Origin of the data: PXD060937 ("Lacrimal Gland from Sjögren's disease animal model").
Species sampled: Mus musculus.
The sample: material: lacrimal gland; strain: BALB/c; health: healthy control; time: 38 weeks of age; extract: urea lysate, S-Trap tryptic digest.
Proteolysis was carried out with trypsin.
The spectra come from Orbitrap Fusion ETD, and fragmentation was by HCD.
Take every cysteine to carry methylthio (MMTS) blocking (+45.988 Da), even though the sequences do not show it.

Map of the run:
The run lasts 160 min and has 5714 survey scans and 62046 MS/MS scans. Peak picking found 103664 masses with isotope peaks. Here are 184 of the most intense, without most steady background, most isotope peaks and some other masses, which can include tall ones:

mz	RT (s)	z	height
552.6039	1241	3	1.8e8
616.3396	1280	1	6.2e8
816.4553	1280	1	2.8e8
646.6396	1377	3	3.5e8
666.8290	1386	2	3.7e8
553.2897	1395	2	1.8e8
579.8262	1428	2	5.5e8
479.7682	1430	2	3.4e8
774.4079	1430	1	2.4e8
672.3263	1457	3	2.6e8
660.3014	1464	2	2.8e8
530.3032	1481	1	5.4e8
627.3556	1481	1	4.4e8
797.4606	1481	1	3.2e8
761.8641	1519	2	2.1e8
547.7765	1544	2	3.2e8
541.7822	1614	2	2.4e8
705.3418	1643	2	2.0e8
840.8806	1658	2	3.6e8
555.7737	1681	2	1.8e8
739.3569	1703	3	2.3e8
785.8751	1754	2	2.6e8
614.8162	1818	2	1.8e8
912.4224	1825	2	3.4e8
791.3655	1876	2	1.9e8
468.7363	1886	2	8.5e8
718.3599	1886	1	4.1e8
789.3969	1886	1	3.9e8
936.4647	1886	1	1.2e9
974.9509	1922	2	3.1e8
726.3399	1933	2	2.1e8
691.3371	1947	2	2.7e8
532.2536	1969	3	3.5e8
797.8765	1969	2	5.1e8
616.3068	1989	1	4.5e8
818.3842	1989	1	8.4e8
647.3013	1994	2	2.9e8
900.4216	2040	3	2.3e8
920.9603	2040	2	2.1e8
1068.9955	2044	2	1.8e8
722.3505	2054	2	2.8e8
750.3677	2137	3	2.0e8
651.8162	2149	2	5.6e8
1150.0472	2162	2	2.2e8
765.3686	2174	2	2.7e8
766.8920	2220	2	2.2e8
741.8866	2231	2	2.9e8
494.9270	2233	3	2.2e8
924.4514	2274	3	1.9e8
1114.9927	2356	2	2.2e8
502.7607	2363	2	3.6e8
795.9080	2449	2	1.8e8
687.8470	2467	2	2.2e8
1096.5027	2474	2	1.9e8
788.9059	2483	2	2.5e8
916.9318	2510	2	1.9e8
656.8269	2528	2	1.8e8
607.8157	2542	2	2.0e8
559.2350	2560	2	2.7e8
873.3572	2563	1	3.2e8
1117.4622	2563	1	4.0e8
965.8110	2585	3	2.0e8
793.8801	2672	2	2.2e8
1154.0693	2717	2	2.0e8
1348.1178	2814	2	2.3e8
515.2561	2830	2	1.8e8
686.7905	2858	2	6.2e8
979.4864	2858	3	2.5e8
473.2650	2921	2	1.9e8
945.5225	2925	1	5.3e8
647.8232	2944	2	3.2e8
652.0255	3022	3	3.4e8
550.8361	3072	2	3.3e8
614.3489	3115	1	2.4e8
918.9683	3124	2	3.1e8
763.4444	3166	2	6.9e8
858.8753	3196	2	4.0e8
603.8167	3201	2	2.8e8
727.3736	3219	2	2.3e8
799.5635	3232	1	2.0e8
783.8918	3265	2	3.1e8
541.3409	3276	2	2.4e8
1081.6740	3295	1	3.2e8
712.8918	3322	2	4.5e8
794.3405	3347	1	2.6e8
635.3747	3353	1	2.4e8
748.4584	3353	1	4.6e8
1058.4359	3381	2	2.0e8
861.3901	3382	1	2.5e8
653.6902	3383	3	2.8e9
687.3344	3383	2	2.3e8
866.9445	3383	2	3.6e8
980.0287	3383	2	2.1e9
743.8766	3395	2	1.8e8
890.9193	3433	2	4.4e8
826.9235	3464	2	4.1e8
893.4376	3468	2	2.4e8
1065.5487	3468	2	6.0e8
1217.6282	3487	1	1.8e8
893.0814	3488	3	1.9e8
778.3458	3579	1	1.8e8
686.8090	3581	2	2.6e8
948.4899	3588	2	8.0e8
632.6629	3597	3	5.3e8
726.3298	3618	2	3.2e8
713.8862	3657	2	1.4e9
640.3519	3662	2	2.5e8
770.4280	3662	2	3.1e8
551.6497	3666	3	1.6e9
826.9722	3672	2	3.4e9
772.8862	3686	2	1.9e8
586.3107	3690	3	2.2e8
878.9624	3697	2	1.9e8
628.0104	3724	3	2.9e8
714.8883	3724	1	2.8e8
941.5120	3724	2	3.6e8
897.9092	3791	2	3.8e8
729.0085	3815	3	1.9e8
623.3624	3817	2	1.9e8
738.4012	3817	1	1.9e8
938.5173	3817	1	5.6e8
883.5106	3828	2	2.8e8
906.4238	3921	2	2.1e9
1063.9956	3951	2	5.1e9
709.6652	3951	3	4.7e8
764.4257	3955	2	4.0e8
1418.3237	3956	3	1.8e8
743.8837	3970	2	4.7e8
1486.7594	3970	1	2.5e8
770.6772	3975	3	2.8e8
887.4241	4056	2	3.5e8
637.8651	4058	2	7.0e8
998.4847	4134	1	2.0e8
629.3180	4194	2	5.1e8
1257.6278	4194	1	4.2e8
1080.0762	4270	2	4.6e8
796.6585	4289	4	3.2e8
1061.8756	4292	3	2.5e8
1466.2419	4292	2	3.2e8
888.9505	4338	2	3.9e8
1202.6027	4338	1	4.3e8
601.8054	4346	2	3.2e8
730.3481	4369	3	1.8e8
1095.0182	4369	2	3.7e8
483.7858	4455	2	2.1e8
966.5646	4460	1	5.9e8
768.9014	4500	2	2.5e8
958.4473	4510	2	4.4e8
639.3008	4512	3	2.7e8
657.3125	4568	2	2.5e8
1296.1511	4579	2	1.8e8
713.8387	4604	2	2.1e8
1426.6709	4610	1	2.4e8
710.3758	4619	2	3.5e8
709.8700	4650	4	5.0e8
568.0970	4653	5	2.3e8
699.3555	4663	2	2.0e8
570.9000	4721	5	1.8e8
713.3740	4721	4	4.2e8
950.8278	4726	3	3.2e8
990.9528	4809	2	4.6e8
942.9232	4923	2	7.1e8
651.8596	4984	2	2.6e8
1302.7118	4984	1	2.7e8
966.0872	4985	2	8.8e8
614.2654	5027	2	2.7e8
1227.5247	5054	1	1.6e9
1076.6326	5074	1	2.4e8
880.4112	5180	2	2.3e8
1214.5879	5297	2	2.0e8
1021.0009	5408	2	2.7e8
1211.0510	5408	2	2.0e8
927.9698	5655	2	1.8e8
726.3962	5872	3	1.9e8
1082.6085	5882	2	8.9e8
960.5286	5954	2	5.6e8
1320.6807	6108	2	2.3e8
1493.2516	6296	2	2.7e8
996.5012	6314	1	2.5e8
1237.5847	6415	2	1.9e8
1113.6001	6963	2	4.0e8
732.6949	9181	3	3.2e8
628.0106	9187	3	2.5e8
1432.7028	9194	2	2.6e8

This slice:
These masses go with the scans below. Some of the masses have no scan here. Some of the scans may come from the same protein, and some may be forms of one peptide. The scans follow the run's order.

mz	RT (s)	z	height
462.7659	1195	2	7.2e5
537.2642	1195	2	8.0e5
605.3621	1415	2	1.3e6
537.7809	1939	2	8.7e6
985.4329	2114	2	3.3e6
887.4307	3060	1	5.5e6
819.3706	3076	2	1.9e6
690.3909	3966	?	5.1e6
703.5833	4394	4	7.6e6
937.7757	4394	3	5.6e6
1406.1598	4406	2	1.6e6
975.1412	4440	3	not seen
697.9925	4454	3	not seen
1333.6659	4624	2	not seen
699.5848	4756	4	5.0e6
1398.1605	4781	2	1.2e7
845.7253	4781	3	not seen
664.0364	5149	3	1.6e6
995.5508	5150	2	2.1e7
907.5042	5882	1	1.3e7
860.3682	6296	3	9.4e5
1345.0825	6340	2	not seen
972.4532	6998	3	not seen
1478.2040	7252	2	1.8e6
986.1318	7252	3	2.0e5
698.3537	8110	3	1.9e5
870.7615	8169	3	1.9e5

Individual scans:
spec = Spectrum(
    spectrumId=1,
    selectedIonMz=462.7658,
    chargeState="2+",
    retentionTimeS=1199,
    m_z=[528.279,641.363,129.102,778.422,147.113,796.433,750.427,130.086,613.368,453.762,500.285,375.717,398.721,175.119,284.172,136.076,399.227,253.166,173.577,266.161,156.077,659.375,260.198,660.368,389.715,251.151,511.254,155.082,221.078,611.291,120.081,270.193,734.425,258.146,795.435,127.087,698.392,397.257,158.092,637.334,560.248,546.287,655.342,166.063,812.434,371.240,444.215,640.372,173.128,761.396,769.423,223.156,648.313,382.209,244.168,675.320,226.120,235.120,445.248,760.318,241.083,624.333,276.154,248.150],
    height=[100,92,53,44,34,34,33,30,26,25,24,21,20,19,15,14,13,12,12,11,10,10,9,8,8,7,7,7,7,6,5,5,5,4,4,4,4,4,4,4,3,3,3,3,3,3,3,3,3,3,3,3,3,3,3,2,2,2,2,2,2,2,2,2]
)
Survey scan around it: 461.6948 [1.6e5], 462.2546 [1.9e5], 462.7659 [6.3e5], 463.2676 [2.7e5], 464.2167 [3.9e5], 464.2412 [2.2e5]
Ranked matches:
* LREEIHK 0.98
From: Transmembrane emp24 domain-containing protein 10 (Tmed10, Q9D1D4)
Ions assigned: y1-H2O at 129.10 | y1-NH3 at 130.09 | y1 at 147.11 | internal IH-CO at 223.16 | internal IH at 251.15 | b2-NH3 at 253.17 | y2-H2O at 266.16 | b2 at 270.19 | y2 at 284.17 | a3 at 371.24 | b3-NH3 at 382.21 | b6^2 at 389.72 | y3 at 397.26 | p-H2O^2 at 453.76 | a4 at 500.29 | b4-NH3 at 511.25 | b4 at 528.28 | a5 at 613.37 | b5-NH3 at 624.33 | y5-H2O at 637.33 | b5 at 641.36 | y5 at 655.34 | a6 at 750.43 | b6-NH3 at 761.40 | b6 at 778.42

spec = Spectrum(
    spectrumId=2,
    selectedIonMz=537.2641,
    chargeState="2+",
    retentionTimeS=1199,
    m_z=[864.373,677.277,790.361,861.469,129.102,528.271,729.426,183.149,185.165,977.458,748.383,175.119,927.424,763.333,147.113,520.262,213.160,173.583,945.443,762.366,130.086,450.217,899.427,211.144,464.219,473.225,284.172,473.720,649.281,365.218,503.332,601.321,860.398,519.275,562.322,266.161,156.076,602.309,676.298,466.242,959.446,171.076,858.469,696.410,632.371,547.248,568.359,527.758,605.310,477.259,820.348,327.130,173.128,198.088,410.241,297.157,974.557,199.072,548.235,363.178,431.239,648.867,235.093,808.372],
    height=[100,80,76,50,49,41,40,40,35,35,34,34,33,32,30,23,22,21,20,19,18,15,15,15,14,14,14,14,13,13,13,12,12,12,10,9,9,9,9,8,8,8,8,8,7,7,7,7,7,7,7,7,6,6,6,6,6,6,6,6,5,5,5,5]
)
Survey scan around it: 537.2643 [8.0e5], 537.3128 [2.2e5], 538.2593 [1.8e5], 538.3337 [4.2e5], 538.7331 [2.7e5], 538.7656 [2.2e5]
Against scan 1, this peptide measures about 149.00 Da heavier. The two peak together, so the shorter may have broken off the longer in the ion source. Shared peaks include that scan's y1 and y2. Shifted by that mass, divided by the ion's charge: that scan's b4 to 677.28 (b5 here), b5 to 790.36 (b6 here), b6 to 927.42 (b7 here), b6^2 to 464.22 (b7^2 here).
Ranked matches:
* CLREEIHK 0.90
From: Transmembrane emp24 domain-containing protein 10 (Tmed10, Q9D1D4)
Ions assigned: y1-H2O at 129.10 | y1-NH3 at 130.09 | y1 at 147.11 | a2 at 235.09 | y2-H2O at 266.16 | y2 at 284.17 | b7^2 at 464.22 | b4 at 548.24 | a5 at 649.28 | b5 at 677.28 | a6 at 762.37 | b6 at 790.36 | a7 at 899.43 | b7 at 927.42

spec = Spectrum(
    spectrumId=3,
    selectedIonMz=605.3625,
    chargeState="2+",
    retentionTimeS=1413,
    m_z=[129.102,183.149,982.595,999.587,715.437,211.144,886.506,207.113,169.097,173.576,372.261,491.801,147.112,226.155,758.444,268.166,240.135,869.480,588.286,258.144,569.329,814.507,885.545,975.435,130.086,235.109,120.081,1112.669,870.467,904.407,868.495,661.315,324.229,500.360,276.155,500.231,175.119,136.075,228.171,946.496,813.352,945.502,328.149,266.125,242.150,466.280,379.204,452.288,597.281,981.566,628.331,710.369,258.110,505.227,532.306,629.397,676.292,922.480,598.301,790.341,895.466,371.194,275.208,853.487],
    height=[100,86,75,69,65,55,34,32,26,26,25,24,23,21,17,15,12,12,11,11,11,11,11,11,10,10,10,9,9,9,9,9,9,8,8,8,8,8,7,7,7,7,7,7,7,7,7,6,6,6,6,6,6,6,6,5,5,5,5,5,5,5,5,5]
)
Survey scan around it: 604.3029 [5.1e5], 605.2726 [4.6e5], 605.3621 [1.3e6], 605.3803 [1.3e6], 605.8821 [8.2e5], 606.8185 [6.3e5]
Ranked matches:
* PIIQEEKPKK 0.99
From: Protein disulfide-isomerase A3 (Pdia3, P27773)
Ions assigned: y1-H2O at 129.10 | y1-NH3 at 130.09 | y1 at 147.11 | a2 at 183.15 | b2 at 211.14 | y2 at 275.21 | b3 at 324.23 | internal IQE at 371.19 | y3 at 372.26 | b4 at 452.29 | y4 at 500.36 | b9^2 at 532.31 | y5 at 629.40 | b6 at 710.37 | y6 at 758.44 | y7-H2O at 868.50 | y7-NH3 at 869.48 | y7 at 886.51 | y8-H2O at 981.57 | y8 at 999.59 | y9 at 1112.67

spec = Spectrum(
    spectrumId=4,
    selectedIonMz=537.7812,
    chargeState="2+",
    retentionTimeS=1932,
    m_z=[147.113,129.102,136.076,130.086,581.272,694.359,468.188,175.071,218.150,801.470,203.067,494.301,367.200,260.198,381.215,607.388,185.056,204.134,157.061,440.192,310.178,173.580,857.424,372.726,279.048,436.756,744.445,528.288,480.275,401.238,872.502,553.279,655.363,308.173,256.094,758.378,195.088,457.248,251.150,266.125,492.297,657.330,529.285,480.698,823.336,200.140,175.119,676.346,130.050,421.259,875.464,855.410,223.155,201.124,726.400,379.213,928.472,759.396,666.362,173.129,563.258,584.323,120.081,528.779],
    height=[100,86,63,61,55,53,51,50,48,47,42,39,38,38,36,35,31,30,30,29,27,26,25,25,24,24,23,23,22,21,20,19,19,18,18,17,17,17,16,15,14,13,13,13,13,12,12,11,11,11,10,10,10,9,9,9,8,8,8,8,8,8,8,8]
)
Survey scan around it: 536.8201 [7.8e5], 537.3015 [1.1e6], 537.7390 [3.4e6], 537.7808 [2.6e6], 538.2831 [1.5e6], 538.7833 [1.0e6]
Ranked matches:
* DSAGHILYAK 0.99
From: Transmembrane emp24 domain-containing protein 10 (Tmed10, Q9D1D4)
Ions assigned: y1-H2O at 129.10 | y1-NH3 at 130.09 | immonium Y at 136.08 | y1 at 147.11 | a2 at 175.07 | b2-H2O at 185.06 | internal GH at 195.09 | y2-H2O at 200.14 | y2-NH3 at 201.12 | b2 at 203.07 | y2 at 218.15 | internal HI-CO at 223.16 | internal HI at 251.15 | b3-H2O at 256.09 | internal AGH at 266.13 | internal GHI at 308.17 | y6^2 at 372.73 | internal AGHI at 379.21 | y3 at 381.22 | y7^2 at 401.24 | internal GHIL at 421.26 | y8^2 at 436.76 | a5 at 440.19 | b5 at 468.19 | y9^2 at 480.28 | y4 at 494.30 | p-H2O^2 at 528.78 | a6 at 553.28 | b6-H2O at 563.26 | b6 at 581.27 | y5 at 607.39 | a7 at 666.36 | b7-H2O at 676.35 | b7 at 694.36 | y6 at 744.45 | y7 at 801.47 | b8 at 857.42 | y8 at 872.50 | b9 at 928.47

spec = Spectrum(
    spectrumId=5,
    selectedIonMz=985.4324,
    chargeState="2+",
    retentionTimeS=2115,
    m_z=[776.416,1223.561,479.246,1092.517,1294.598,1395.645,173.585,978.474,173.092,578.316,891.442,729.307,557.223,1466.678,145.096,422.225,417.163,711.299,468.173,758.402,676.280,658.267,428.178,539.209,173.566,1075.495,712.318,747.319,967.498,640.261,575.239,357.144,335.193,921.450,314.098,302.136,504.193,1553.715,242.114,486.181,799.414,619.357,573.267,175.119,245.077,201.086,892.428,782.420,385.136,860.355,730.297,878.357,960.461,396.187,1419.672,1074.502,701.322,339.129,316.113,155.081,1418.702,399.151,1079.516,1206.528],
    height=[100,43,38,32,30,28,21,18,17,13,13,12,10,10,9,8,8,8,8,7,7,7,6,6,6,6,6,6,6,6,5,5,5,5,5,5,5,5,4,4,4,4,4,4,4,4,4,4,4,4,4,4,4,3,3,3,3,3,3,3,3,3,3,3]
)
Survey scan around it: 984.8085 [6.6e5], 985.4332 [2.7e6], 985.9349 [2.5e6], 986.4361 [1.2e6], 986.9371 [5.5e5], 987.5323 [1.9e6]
Ranked matches:
* TAEDSATAMNSDPTVGSSTK 0.99
From: RNA-binding protein 47 (Rbm47, Q91WT8)
Ions assigned: a2 at 145.10 | b2-H2O at 155.08 | b2 at 173.09 | internal AE at 201.09 | internal ED at 245.08 | b3 at 302.14 | internal AED at 316.11 | y3 at 335.19 | b4-H2O at 399.15 | b4 at 417.16 | y4 at 422.23 | y5 at 479.25 | b5-H2O at 486.18 | b5 at 504.19 | b6-H2O at 557.22 | y6 at 578.32 | b7-H2O at 658.27 | b7 at 676.28 | b8-H2O at 729.31 | b8 at 747.32 | y8-H2O at 758.40 | y8 at 776.42 | b9-H2O at 860.36 | b9 at 878.36 | y9 at 891.44 | y10-H2O at 960.46 | y10 at 978.47 | y11-H2O at 1074.50 | y11-NH3 at 1075.50 | y11 at 1092.52 | y12-NH3 at 1206.53 | y12 at 1223.56 | y13 at 1294.60 | y14 at 1395.65 | y15 at 1466.68 | y16 at 1553.72

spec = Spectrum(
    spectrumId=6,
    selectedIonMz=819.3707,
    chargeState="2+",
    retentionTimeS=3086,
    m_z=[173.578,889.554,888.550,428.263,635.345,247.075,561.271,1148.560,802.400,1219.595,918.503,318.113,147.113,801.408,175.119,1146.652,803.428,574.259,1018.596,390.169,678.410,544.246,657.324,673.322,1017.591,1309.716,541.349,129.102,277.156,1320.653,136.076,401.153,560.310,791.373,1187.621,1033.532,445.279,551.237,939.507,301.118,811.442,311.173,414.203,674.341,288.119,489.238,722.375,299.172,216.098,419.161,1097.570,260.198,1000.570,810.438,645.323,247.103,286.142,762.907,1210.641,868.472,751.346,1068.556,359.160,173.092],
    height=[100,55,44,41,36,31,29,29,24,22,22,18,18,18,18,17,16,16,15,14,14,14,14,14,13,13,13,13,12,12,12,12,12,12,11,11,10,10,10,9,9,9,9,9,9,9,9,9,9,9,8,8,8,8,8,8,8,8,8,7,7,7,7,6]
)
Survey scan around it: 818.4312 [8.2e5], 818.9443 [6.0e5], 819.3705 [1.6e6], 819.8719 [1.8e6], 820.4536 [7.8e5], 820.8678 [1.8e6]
Ranked matches:
* MDATAN[+0.9840]DVPSPYEVK 0.99
From: Protein disulfide-isomerase A3 (Pdia3, P27773)
Ions assigned: y1-H2O at 129.10 | immonium Y at 136.08 | y1 at 147.11 | b2 at 247.08 | internal DAT at 288.12 | b3 at 318.11 | internal DATA at 359.16 | internal PYE at 390.17 | b4-H2O at 401.15 | b4 at 419.16 | internal PYEV at 489.24 | internal PSPYE at 574.26 | y5 at 635.35 | internal PSPYEV at 673.32 | y6 at 722.38 | y7-H2O at 801.41 | y7-NH3 at 802.40 | y8 at 918.50 | y9 at 1033.53 | y10 at 1148.56 | y11 at 1219.60 | y12 at 1320.65

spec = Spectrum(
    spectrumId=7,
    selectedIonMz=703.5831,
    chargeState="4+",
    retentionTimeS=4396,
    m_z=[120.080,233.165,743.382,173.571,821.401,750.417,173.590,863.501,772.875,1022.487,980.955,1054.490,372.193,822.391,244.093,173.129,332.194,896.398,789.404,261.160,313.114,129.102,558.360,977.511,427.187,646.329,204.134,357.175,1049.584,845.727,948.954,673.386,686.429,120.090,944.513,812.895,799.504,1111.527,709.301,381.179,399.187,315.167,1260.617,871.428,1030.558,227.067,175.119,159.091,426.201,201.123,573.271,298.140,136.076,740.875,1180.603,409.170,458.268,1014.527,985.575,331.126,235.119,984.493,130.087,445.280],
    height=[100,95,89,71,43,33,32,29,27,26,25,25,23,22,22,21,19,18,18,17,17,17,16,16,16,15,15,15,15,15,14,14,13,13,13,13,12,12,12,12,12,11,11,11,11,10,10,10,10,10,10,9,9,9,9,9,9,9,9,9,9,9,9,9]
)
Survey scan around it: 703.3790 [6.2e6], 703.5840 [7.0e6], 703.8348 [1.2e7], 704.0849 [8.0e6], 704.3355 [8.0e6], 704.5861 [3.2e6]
Ranked matches:
* FIQDSIFGLCPHM[+15.9949]TEDNKDLIQGK 0.99
From: Protein disulfide-isomerase A3 (Pdia3, P27773)
Ions assigned: immonium F at 120.08 | y1-H2O at 129.10 | y1-NH3 at 130.09 | y2 at 204.13 | a2 at 233.17 | b2 at 261.16 | internal QDS-H2O at 313.11 | y3-NH3 at 315.17 | internal QDS at 331.13 | y3 at 332.19 | internal IQD at 357.18 | b3-NH3 at 372.19 | y4 at 445.28 | y8^2 at 458.27 | y5 at 558.36 | b5-H2O at 573.27 | y6 at 673.39 | y13-CH4SO^2 at 740.88 | y13^2 at 772.88 | y14-CH4SO^2 at 789.40 | y14-NH3^2 at 812.90 | y14^2 at 821.40 | y17-CH4SO^2 at 948.95 | y17^2 at 980.96 | y18-CH4SO^2 at 1022.49 | y9 at 1030.56 | y18^2 at 1054.49

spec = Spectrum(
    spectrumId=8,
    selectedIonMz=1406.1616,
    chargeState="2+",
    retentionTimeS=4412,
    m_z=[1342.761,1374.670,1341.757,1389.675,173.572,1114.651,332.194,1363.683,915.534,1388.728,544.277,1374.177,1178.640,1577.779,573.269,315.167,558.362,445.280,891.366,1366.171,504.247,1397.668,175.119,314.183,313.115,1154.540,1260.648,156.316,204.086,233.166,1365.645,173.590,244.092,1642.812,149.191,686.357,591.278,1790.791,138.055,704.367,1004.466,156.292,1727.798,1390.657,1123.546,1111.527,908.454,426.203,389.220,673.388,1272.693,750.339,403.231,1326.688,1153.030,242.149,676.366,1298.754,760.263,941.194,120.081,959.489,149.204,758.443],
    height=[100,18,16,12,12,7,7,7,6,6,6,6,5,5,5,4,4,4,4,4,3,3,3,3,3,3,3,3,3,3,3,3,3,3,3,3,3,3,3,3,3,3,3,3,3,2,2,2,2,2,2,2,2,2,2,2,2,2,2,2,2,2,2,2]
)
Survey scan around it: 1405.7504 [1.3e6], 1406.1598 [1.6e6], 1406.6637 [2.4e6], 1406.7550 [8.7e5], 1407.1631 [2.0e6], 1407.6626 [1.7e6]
The same neutral mass as scan 7, in a different charge state and at about the same time. The peaks in common include that scan's y3, y4, y5 and y6.
Ranked matches:
* FIQDSIFGLCPHM[+15.9949]TEDNKDLIQGK 0.99
From: Protein disulfide-isomerase A3 (Pdia3, P27773)
Ions assigned: immonium F at 120.08 | a2 at 233.17 | y3-H2O at 314.18 | y3-NH3 at 315.17 | y3 at 332.19 | b3 at 389.22 | y4 at 445.28 | b4 at 504.25 | y5 at 558.36 | b5-H2O at 573.27 | b5 at 591.28 | y6 at 673.39 | a6 at 676.37 | b6-H2O at 686.36 | b6 at 704.37 | b8 at 908.45 | y8 at 915.53 | y20^2 at 1154.54 | y11 at 1260.65 | y12-H2O at 1389.68 | y12-NH3 at 1390.66 | p-NH3^2 at 1397.67 | y15 at 1790.79

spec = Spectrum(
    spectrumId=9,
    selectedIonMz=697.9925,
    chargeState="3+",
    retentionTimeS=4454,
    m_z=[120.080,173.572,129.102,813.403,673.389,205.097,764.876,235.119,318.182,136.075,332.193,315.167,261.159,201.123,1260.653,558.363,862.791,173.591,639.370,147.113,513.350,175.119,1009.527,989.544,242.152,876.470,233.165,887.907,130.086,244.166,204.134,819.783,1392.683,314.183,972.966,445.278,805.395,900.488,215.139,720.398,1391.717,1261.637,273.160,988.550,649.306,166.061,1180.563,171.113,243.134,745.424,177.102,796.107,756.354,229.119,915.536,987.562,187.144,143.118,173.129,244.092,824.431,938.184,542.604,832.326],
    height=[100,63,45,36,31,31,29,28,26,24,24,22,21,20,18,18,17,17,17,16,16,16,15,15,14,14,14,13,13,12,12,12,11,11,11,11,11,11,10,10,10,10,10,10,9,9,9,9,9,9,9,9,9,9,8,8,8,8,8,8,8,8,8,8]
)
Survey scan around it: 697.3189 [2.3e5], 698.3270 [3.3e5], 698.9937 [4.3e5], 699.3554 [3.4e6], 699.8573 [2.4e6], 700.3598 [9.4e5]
Against scan 7, the neutral mass is about 719.35 Da lighter. The peaks in common include that scan's y2, y3, y4, y5 and y6.
Ranked matches:
* FGLCPHMTEDNKDLIQGK 0.99
From: Protein disulfide-isomerase A3 (Pdia3, P27773)
Ions assigned: immonium F at 120.08 | y1-H2O at 129.10 | y1-NH3 at 130.09 | internal GL-CO at 143.12 | y1 at 147.11 | internal GL at 171.11 | a2 at 177.10 | internal DL-CO at 201.12 | y2 at 204.13 | b2 at 205.10 | internal DL at 229.12 | internal PH at 235.12 | internal IQ at 242.15 | y3-H2O at 314.18 | y3-NH3 at 315.17 | b3 at 318.18 | y3 at 332.19 | y4 at 445.28 | y5 at 558.36 | y6 at 673.39 | y13-NH3^2 at 756.35 | y13^2 at 764.88 | y14^2 at 813.40 | b7 at 832.33 | y15^2 at 887.91 | y8 at 915.54 | y17^2 at 972.97 | y11 at 1260.65

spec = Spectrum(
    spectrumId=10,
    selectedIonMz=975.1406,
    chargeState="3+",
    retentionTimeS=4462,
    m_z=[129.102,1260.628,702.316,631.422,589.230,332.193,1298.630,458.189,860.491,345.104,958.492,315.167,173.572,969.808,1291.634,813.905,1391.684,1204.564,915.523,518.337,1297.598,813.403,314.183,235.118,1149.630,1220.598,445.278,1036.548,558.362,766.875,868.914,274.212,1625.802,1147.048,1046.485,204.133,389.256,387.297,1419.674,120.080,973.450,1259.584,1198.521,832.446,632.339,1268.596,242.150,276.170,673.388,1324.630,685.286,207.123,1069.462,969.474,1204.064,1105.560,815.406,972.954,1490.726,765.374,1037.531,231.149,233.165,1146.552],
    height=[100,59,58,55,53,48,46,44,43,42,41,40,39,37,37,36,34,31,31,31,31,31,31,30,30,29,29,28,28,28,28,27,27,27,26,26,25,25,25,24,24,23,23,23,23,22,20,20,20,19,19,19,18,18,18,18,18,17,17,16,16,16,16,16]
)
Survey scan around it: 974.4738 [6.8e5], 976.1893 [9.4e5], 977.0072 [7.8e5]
Against scan 9, this peptide measures about 831.44 Da heavier. Recurring here: scan 9's y2, y3, y4, y5, y6, y8, y14^2 and y17^2. Moved by the same mass: that scan's b2 to 1036.55 (b9 here), b3 to 1149.63 (b10 here).
Ranked matches:
* KFIQDSIFGLCPHMTEDNKDLIQGK 0.99
From: Protein disulfide-isomerase A3 (Pdia3, P27773)
Ions assigned: immonium F at 120.08 | y1-H2O at 129.10 | y2 at 204.13 | b2 at 276.17 | y3-H2O at 314.18 | y3-NH3 at 315.17 | y3 at 332.19 | b3 at 389.26 | y4 at 445.28 | y5 at 558.36 | b5 at 632.34 | y6 at 673.39 | b13^2 at 766.88 | y14^2 at 813.40 | y14^2 M+1 at 813.91 | y8 at 915.52 | p-NH3^3 at 969.47 | p-NH3^3 M+1 at 969.81 | y17^2 at 972.95 | y17^2 M+1 at 973.45 | b9 at 1036.55 | y18^2 at 1046.49 | y20^2 at 1146.55 | y20^2 M+1 at 1147.05 | b10 at 1149.63 | y21^2 at 1204.06 | y21^2 M+1 at 1204.56 | y22-NH3^2 at 1259.58 | b11 at 1298.63 | y23^2 at 1324.63 | y12 at 1391.68 | y14 at 1625.80

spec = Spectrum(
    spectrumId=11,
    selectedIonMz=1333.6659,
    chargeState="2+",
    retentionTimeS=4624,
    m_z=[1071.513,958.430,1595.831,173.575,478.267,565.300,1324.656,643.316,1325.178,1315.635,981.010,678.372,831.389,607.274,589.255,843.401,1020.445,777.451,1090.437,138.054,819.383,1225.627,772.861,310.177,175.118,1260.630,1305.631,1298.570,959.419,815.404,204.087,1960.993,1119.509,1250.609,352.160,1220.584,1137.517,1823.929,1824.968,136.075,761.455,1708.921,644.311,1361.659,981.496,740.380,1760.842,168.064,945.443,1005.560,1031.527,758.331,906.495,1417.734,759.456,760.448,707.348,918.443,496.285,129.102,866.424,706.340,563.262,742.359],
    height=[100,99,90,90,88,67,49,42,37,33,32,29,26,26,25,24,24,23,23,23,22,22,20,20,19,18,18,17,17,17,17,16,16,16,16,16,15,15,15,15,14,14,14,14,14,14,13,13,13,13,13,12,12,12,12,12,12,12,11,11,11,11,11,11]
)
Ranked matches:
* TDGSFVVHDIPSGSYVVEVISPAYK 0.99
From: Endoplasmic reticulum membrane protein complex subunit 7 (Emc7, Q9EP72)
Ions assigned: y1-H2O at 129.10 | immonium Y at 136.08 | y2 at 310.18 | internal VHD at 352.16 | y4 at 478.27 | y5 at 565.30 | b6-H2O at 589.26 | b6 at 607.27 | y6 at 678.37 | b7 at 706.34 | b15-H2O^2 at 772.86 | y7 at 777.45 | a8 at 815.40 | b16^2 at 831.39 | b8 at 843.40 | y8 at 906.50 | b18^2 at 945.44 | b9 at 958.43 | y18^2 at 981.01 | y9 at 1005.56 | b10 at 1071.51 | y23^2 at 1225.63 | b24^2 at 1260.63 | p-H2O^2 at 1324.66 | p-NH3^2 at 1325.18 | y15 at 1595.83 | y16 at 1708.92 | b17 at 1760.84 | y17 at 1823.93 | y18 at 1960.99

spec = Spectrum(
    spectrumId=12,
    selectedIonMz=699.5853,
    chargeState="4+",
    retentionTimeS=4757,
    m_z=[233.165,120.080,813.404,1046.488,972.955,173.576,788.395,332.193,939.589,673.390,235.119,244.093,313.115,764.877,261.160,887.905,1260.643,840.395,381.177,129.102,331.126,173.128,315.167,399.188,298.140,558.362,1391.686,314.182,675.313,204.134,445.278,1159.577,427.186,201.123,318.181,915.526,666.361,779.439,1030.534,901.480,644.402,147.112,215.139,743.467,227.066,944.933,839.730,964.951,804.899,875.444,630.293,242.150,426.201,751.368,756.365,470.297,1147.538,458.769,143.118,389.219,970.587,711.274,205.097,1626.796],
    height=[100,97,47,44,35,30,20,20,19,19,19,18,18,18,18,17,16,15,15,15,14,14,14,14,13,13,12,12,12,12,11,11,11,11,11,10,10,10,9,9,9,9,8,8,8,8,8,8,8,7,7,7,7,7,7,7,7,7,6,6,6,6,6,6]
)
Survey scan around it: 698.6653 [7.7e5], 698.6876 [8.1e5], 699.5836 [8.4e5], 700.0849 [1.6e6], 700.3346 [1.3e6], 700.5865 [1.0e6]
Compared with scan 7, this peptide measures about 15.99 Da lighter. Shared peaks include that scan's b2, y2, y3, y4, y5 and y6. Shifted by that mass, divided by the ion's charge: scan 7's y13^2 to 764.88, y14^2 to 813.40, y17^2 to 972.96, y18^2 to 1046.49.
Ranked matches:
* FIQDSIFGLCPHMTEDNKDLIQGK 0.99
From: Protein disulfide-isomerase A3 (Pdia3, P27773)
Ions assigned: immonium F at 120.08 | y1-H2O at 129.10 | y1 at 147.11 | internal SI-CO at 173.13 | internal SI at 201.12 | y2 at 204.13 | internal FG at 205.10 | a2 at 233.17 | internal PH at 235.12 | internal IQ at 242.15 | internal QD at 244.09 | b2 at 261.16 | internal QDS-H2O at 313.12 | y3-H2O at 314.18 | y3-NH3 at 315.17 | internal IFG at 318.18 | internal QDS at 331.13 | y3 at 332.19 | b3 at 389.22 | y4 at 445.28 | internal KDLI at 470.30 | y5 at 558.36 | y6 at 673.39 | internal PHMTED at 711.27 | y13-NH3^2 at 756.37 | y13^2 at 764.88 | y14^2 at 813.40 | y15^2 at 887.91 | y8 at 915.53 | y17^2 at 972.96 | y18^2 at 1046.49 | y11 at 1260.64 | y12 at 1391.69

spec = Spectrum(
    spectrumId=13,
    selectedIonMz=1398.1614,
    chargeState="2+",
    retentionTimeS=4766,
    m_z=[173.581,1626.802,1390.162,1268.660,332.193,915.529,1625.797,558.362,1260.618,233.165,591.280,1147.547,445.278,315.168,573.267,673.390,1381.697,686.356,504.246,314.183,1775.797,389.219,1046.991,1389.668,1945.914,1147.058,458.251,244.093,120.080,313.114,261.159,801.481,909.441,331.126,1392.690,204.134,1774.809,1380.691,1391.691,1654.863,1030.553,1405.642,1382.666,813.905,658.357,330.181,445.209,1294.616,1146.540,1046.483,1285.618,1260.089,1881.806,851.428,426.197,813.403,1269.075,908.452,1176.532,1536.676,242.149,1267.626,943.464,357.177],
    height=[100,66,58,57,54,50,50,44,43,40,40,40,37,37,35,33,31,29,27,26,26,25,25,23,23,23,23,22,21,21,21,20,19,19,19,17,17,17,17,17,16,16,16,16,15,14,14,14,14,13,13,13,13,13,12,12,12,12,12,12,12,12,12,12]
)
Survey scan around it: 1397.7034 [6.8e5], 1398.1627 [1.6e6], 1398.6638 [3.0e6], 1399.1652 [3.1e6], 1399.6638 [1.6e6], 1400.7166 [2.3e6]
Same neutral mass as scan 12, at another charge and at about the same time. Recurring here: scan 12's y3, y4, y5, y6, y8, y12, y14^2 and y18^2.
Ranked matches:
* FIQDSIFGLCPHMTEDNKDLIQGK 0.99
From: Protein disulfide-isomerase A3 (Pdia3, P27773)
Ions assigned: immonium F at 120.08 | y2 at 204.13 | a2 at 233.17 | internal IQ at 242.15 | internal QD at 244.09 | b2 at 261.16 | internal QDS-H2O at 313.11 | y3-H2O at 314.18 | y3-NH3 at 315.17 | internal QDS at 331.13 | y3 at 332.19 | internal IQD at 357.18 | b3 at 389.22 | y4 at 445.28 | b4 at 504.25 | y5 at 558.36 | b5-H2O at 573.27 | b5 at 591.28 | y6 at 673.39 | b6-H2O at 686.36 | y7 at 801.48 | y14^2 at 813.40 | y14^2 M+1 at 813.91 | b7 at 851.43 | b8 at 908.45 | y8 at 915.53 | y9 at 1030.55 | y18^2 at 1046.48 | y18^2 M+1 at 1046.99 | y20^2 at 1146.54 | p-NH3^2 at 1389.67 | p-NH3^2 M+1 at 1390.16 | y12 at 1391.69 | y12 M+1 at 1392.69 | y14 at 1625.80 | y14 M+1 at 1626.80 | y15 at 1774.81 | y15 M+1 at 1775.80

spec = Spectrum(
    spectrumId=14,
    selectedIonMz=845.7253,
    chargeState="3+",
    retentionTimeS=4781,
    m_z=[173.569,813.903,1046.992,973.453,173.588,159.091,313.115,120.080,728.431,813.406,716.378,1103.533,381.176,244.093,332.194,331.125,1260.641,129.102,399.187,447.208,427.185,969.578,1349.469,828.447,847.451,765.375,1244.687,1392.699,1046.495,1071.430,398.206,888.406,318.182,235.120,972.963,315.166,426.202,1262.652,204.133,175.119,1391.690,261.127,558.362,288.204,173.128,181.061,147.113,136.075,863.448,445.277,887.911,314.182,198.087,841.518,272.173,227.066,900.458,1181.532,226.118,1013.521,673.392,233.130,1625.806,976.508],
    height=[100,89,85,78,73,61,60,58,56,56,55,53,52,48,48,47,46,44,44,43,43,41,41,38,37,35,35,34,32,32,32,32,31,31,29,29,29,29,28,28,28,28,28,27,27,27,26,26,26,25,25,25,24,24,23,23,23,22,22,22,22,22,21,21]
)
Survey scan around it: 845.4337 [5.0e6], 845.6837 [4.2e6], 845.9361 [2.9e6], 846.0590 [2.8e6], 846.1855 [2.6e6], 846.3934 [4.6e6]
Compared with scan 13, the neutral mass is about 260.15 Da lighter. The peaks in common include scan 13's y3, y4, y5, y6, y12, y14, y14^2 and y18^2. Moved by the same mass: scan 13's b4 to 244.09 (b2 here), b5 to 331.13 (b3 here).
Ranked matches:
* QDSIFGLCPHMTEDNKDLIQGK 0.99
From: Protein disulfide-isomerase A3 (Pdia3, P27773)
Ions assigned: immonium F at 120.08 | y1-H2O at 129.10 | y1 at 147.11 | y2 at 204.13 | b2-NH3 at 227.07 | b2 at 244.09 | b3-H2O at 313.12 | y3-H2O at 314.18 | y3-NH3 at 315.17 | internal IFG at 318.18 | b3 at 331.13 | y3 at 332.19 | b4-H2O at 426.20 | b4-NH3 at 427.19 | y4 at 445.28 | y5 at 558.36 | y6 at 673.39 | y14^2 at 813.41 | y14^2 M+1 at 813.90 | y15^2 at 887.91 | y15^2 M+1 at 888.41 | y17^2 at 972.96 | y9-NH3 at 1013.52 | y18^2 at 1046.50 | y11 at 1260.64 | y12 at 1391.69 | y12 M+1 at 1392.70 | y14 at 1625.81

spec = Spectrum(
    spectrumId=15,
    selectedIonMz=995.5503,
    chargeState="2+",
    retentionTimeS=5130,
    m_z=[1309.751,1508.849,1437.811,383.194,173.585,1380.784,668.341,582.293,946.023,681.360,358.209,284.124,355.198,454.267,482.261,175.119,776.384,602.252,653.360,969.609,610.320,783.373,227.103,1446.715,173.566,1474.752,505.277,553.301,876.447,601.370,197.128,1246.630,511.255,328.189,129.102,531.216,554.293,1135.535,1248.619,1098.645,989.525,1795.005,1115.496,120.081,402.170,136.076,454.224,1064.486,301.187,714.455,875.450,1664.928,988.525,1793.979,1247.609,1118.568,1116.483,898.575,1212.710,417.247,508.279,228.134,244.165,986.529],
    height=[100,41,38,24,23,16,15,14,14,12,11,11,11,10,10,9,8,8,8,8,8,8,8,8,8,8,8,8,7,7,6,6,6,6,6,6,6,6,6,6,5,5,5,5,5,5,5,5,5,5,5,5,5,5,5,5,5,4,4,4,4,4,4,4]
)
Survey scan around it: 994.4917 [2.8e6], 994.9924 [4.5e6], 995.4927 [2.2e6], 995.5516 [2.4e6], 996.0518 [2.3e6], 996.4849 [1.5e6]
Ranked matches:
* VPEGVAGAPNEAALLALIER 0.99
From: RNA-binding protein 47 (Rbm47, Q91WT8)
Ions assigned: y1 at 175.12 | b2 at 197.13 | internal PE at 227.10 | internal GVA at 228.13 | internal PEG at 284.12 | a4 at 355.20 | b4 at 383.19 | y3 at 417.25 | a5 at 454.27 | b5 at 482.26 | internal PEGVAG at 511.26 | b6 at 553.30 | y5 at 601.37 | b7 at 610.32 | a8 at 653.36 | b8 at 681.36 | y6 at 714.46 | y8 at 898.58 | y19^2 at 946.02 | y9 at 969.61 | y10 at 1098.65 | y11 at 1212.71 | y12 at 1309.75 | y13 at 1380.78 | y14 at 1437.81 | y15 at 1508.85 | y17 at 1664.93 | y18 at 1793.98

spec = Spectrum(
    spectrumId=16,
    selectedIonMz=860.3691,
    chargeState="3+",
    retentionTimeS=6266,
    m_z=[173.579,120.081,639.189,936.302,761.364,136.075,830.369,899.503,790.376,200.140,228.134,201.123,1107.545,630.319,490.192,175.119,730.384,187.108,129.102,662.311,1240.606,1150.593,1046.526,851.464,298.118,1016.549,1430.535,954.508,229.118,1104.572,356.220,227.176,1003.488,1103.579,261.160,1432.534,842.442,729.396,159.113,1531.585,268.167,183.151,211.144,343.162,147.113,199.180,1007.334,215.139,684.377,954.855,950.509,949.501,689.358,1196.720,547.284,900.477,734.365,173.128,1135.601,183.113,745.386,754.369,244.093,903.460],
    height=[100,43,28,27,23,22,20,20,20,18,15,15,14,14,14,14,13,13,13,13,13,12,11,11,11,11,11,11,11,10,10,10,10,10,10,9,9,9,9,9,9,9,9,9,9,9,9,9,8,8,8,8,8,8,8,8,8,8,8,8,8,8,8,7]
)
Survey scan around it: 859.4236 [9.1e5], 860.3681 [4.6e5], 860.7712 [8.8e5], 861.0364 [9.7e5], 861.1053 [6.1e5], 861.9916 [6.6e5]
Ranked matches:
* VSDTGSAGLM[+15.9949]LVEFFAP[+15.9949]WCGHCK 0.25
* VSDTGSAGLM[+15.9949]LVEFFAPW[+15.9949]CGHCK 0.10
Same sequence; the site is what is uncertain.
From: Protein disulfide-isomerase A3 (Pdia3, P27773), if the peptide is right
Ions assigned (first sequence): immonium F at 120.08 | y1-H2O at 129.10 | y1 at 147.11 | a2 at 159.11 | b2 at 187.11 | y4 at 490.19 | y5 at 639.19 | y11 at 1432.53 | y12 at 1531.59

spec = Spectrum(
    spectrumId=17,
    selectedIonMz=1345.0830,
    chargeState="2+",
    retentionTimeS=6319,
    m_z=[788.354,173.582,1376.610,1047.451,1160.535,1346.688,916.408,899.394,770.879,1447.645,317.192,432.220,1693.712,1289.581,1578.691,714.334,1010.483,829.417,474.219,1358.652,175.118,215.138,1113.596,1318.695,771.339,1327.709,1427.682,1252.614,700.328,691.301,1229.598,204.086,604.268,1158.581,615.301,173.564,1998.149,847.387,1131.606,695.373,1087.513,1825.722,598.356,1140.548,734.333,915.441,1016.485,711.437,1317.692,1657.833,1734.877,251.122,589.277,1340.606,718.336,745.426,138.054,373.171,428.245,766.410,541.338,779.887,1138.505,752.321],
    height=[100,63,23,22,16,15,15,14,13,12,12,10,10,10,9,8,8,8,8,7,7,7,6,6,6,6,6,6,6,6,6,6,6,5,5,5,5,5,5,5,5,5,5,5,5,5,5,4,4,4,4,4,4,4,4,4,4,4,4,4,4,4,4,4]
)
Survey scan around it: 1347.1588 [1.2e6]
Ranked matches:
* MFTSGIDLMDMASELMQPSGDDAAR 0.99
From: Delta(3,5)-Delta(2,4)-dienoyl-CoA isomerase, mitochondrial (Ech1, O35459)
Ions assigned: y1 at 175.12 | a2 at 251.12 | y3 at 317.19 | internal SGID at 373.17 | y4 at 432.22 | y6 at 604.27 | y7 at 691.30 | b7 at 752.32 | y8 at 788.35 | y9-NH3 at 899.39 | y9 at 916.41 | y10 at 1047.45 | y11 at 1160.54 | y12 at 1289.58 | y13 at 1376.61 | y14 at 1447.65 | y15 at 1578.69 | y16 at 1693.71

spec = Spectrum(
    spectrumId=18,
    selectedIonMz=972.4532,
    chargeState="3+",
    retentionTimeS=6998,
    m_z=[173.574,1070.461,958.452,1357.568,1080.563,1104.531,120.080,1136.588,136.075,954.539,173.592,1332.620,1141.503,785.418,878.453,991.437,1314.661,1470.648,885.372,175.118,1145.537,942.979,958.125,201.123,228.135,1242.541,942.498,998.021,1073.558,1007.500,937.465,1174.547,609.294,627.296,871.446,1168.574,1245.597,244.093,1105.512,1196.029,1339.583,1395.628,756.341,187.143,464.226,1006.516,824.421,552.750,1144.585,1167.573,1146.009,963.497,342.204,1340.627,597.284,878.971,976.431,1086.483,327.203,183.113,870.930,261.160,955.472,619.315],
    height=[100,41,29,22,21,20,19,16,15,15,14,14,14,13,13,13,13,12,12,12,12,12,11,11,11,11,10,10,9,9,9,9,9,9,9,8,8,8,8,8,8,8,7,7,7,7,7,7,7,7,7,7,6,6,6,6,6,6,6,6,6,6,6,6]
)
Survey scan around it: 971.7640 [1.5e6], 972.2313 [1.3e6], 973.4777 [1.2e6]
Ranked matches:
* QVVIDGETCLLDILDTAGQEEYSAMR 0.99
From: GTPase HRas (Hras, Q61411) (or a close relative)
Ions assigned: immonium Y at 136.08 | y1 at 175.12 | b2 at 228.14 | b3 at 327.20 | internal LLD at 342.20 | y4 at 464.23 | y5 at 627.30 | y6 at 756.34 | b8-H2O at 824.42 | y7 at 885.37 | b9 at 991.44 | y9 at 1070.46 | b10-H2O at 1086.48 | y10 at 1141.50 | y11 at 1242.54 | b12 at 1332.62 | y12-H2O at 1339.58 | y12 at 1357.57 | y13 at 1470.65

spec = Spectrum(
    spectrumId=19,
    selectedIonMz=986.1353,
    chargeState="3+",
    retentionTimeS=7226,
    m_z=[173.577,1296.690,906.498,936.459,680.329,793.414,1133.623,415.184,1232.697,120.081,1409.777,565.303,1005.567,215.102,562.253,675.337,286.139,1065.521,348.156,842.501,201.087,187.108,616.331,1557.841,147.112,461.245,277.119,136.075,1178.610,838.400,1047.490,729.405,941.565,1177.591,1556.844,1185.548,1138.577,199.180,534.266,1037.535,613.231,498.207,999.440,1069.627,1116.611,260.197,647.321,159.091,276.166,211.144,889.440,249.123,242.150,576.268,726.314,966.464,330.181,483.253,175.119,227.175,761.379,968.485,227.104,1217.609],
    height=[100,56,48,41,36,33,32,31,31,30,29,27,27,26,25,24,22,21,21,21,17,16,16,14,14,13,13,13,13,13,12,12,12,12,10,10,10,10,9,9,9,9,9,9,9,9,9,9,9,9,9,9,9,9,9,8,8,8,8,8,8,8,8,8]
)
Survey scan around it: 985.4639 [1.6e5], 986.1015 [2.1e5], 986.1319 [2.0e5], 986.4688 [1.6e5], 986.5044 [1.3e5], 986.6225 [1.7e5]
Ranked matches:
* LLEETQLDMSEFDNLLQPIIDTCTK isolated at M+1 0.80
* LLEETQLDMSEFDN[+0.9840]LLQPIIDTCTK 0.10
A deamidated peptide is hard to tell from a heavier isotope of the unmodified one.
From: Calcium homeostasis endoplasmic reticulum protein (Cherp, Q8CGZ0)
Ions assigned (first sequence): immonium F at 120.08 | y1 at 147.11 | a2 at 199.18 | b2 at 227.18 | y4 at 498.21 | y5 at 613.23 | y6 at 726.31 | y8 at 936.46 | y9-NH3 at 1047.49 | y10 at 1177.59 | y20^2 at 1185.55

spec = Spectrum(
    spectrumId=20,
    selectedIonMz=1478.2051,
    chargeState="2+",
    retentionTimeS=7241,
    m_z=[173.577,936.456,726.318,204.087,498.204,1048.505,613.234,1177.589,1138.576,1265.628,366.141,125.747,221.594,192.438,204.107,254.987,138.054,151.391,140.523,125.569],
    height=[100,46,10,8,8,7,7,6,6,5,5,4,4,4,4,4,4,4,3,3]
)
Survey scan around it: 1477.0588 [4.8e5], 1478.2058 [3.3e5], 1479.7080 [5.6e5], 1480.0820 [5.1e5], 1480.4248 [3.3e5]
Ranked matches:
* LLEETQLDMSEFDNLLQPIIDTCTK 0.60
From: Calcium homeostasis endoplasmic reticulum protein (Cherp, Q8CGZ0), if the peptide is right
Ions assigned: y4 at 498.20 | y5 at 613.23 | y6 at 726.32 | y8 at 936.46 | y10 at 1177.59

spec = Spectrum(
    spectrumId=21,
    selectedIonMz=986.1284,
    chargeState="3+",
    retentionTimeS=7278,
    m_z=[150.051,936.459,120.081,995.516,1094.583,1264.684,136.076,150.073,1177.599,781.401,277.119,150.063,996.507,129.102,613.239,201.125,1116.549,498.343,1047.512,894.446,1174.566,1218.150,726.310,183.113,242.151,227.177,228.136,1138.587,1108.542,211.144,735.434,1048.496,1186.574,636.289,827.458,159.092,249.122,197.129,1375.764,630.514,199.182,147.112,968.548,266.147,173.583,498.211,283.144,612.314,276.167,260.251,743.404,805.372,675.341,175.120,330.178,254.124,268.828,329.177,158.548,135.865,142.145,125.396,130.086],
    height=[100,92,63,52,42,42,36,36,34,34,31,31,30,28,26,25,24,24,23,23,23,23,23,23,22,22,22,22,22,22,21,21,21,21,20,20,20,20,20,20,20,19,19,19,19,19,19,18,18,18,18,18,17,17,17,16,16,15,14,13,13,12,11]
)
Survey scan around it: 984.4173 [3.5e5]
Ranked matches:
* LLEETQLDMSEFDN[+0.9840]LLQPIIDTCTK 0.80
From: Calcium homeostasis endoplasmic reticulum protein (Cherp, Q8CGZ0), if the peptide is right
Ions assigned: immonium F at 120.08 | y1-H2O at 129.10 | y1-NH3 at 130.09 | y1 at 147.11 | a2 at 199.18 | b2 at 227.18 | y4 at 498.21 | y5 at 613.24 | y6 at 726.31 | b7 at 827.46 | y8 at 936.46 | y9-NH3 at 1047.51 | y10 at 1177.60

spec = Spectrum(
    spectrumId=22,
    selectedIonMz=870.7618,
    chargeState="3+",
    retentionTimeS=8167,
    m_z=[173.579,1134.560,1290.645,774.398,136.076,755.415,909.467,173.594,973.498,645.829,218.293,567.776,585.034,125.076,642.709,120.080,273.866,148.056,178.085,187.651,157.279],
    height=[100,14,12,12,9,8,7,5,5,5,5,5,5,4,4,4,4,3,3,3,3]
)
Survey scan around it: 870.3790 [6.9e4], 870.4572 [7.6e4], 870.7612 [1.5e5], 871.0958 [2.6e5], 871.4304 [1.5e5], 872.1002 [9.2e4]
Ranked matches:
* ELSDLVSICKSVQHRDFELSMK 0.60
From: Inactive phospholipase C-like protein 1 (Plcl1, Q3USB7), if the peptide is right
Ions assigned: immonium F at 120.08 | b10^2 at 567.78 | y10^2 at 645.83 | b10 at 1134.56 | y10 at 1290.65

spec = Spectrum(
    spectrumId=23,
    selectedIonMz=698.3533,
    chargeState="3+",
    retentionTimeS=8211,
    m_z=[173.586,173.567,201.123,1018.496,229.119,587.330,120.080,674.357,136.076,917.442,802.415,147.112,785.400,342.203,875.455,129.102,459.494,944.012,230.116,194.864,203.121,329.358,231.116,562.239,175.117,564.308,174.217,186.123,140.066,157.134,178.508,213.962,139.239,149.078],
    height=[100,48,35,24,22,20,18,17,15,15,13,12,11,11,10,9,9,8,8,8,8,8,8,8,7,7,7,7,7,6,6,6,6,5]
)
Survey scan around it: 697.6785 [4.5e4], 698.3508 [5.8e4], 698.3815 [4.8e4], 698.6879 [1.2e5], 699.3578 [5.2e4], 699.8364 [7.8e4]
Ranked matches:
* DLLVTGAYEITDQSGGAGGLR 0.90
From: Transmembrane emp24 domain-containing protein 10 (Tmed10, Q9D1D4)
Ions assigned: immonium Y at 136.08 | y1 at 175.12 | a2 at 201.12 | b2 at 229.12 | internal TGA at 230.12 | b3 at 342.20 | y7 at 587.33 | y8 at 674.36 | y9-NH3 at 785.40 | y9 at 802.42 | y10 at 917.44 | y11 at 1018.50

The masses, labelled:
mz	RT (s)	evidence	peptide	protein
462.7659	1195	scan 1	LREEIHK	Tmed10
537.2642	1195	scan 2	CLREEIHK	Tmed10
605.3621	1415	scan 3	PIIQEEKPKK	Pdia3
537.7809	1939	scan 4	DSAGHILYAK	Tmed10
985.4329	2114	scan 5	TAEDSATAMNSDPTVGSSTK	Rbm47
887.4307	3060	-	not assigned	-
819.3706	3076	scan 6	MDATAN[+0.9840]DVPSPYEVK	Pdia3
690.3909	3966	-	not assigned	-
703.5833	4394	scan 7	FIQDSIFGLCPHM[+15.9949]TEDNKDLIQGK	Pdia3
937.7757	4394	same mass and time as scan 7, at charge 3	FIQDSIFGLCPHM[+15.9949]TEDNKDLIQGK	Pdia3
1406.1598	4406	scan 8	FIQDSIFGLCPHM[+15.9949]TEDNKDLIQGK	Pdia3
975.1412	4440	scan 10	KFIQDSIFGLCPHMTEDNKDLIQGK	Pdia3
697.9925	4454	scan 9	FGLCPHMTEDNKDLIQGK	Pdia3
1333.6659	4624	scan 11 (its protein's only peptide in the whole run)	TDGSFVVHDIPSGSYVVEVISPAYK	Emc7 (rests on one peptide)
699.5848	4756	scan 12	FIQDSIFGLCPHMTEDNKDLIQGK	Pdia3
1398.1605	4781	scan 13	FIQDSIFGLCPHMTEDNKDLIQGK	Pdia3
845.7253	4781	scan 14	QDSIFGLCPHMTEDNKDLIQGK	Pdia3
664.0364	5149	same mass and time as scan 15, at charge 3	VPEGVAGAPNEAALLALIER	Rbm47
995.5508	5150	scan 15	VPEGVAGAPNEAALLALIER	Rbm47
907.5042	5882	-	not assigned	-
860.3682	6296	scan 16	VSDTGSAGLM[+15.9949]LVEFFAP[+15.9949]WCGHCK (only a guess)	Pdia3, if the peptide is right
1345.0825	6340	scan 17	MFTSGIDLMDMASELMQPSGDDAAR	Ech1
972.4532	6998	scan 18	QVVIDGETCLLDILDTAGQEEYSAMR	Hras (or a close relative)
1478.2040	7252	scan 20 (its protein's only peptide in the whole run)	LLEETQLDMSEFDNLLQPIIDTCTK (uncertain)	Cherp, if the peptide is right (rests on one peptide)
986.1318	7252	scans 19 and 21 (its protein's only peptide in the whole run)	LLEETQLDMSEFDN[+0.9840]LLQPIIDTCTK (uncertain)	Cherp, if the peptide is right (rests on one peptide)
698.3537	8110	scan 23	DLLVTGAYEITDQSGGAGGLR	Tmed10
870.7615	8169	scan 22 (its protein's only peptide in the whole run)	ELSDLVSICKSVQHRDFELSMK (uncertain)	Plcl1, if the peptide is right (rests on one peptide)

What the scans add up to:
- Scans 1, 2, 4 and 23: 4 peptides of Transmembrane emp24 domain-containing protein 10 (Tmed10, Q9D1D4). These scans cover residues 43-71 and 78-87 of its 219 residues.
- Scans 3, 6, 7, 8, 9, 10, 12, 13 and 14: 6 peptides of Protein disulfide-isomerase A3 (Pdia3, P27773). These scans cover residues 234-258, 434-448 and 488-497 of its 505 residues. Scan 16 may belong here too.
- Scans 5 and 15: 2 peptides of RNA-binding protein 47 (Rbm47, Q91WT8). These scans cover residues 2-41 of its 590 residues.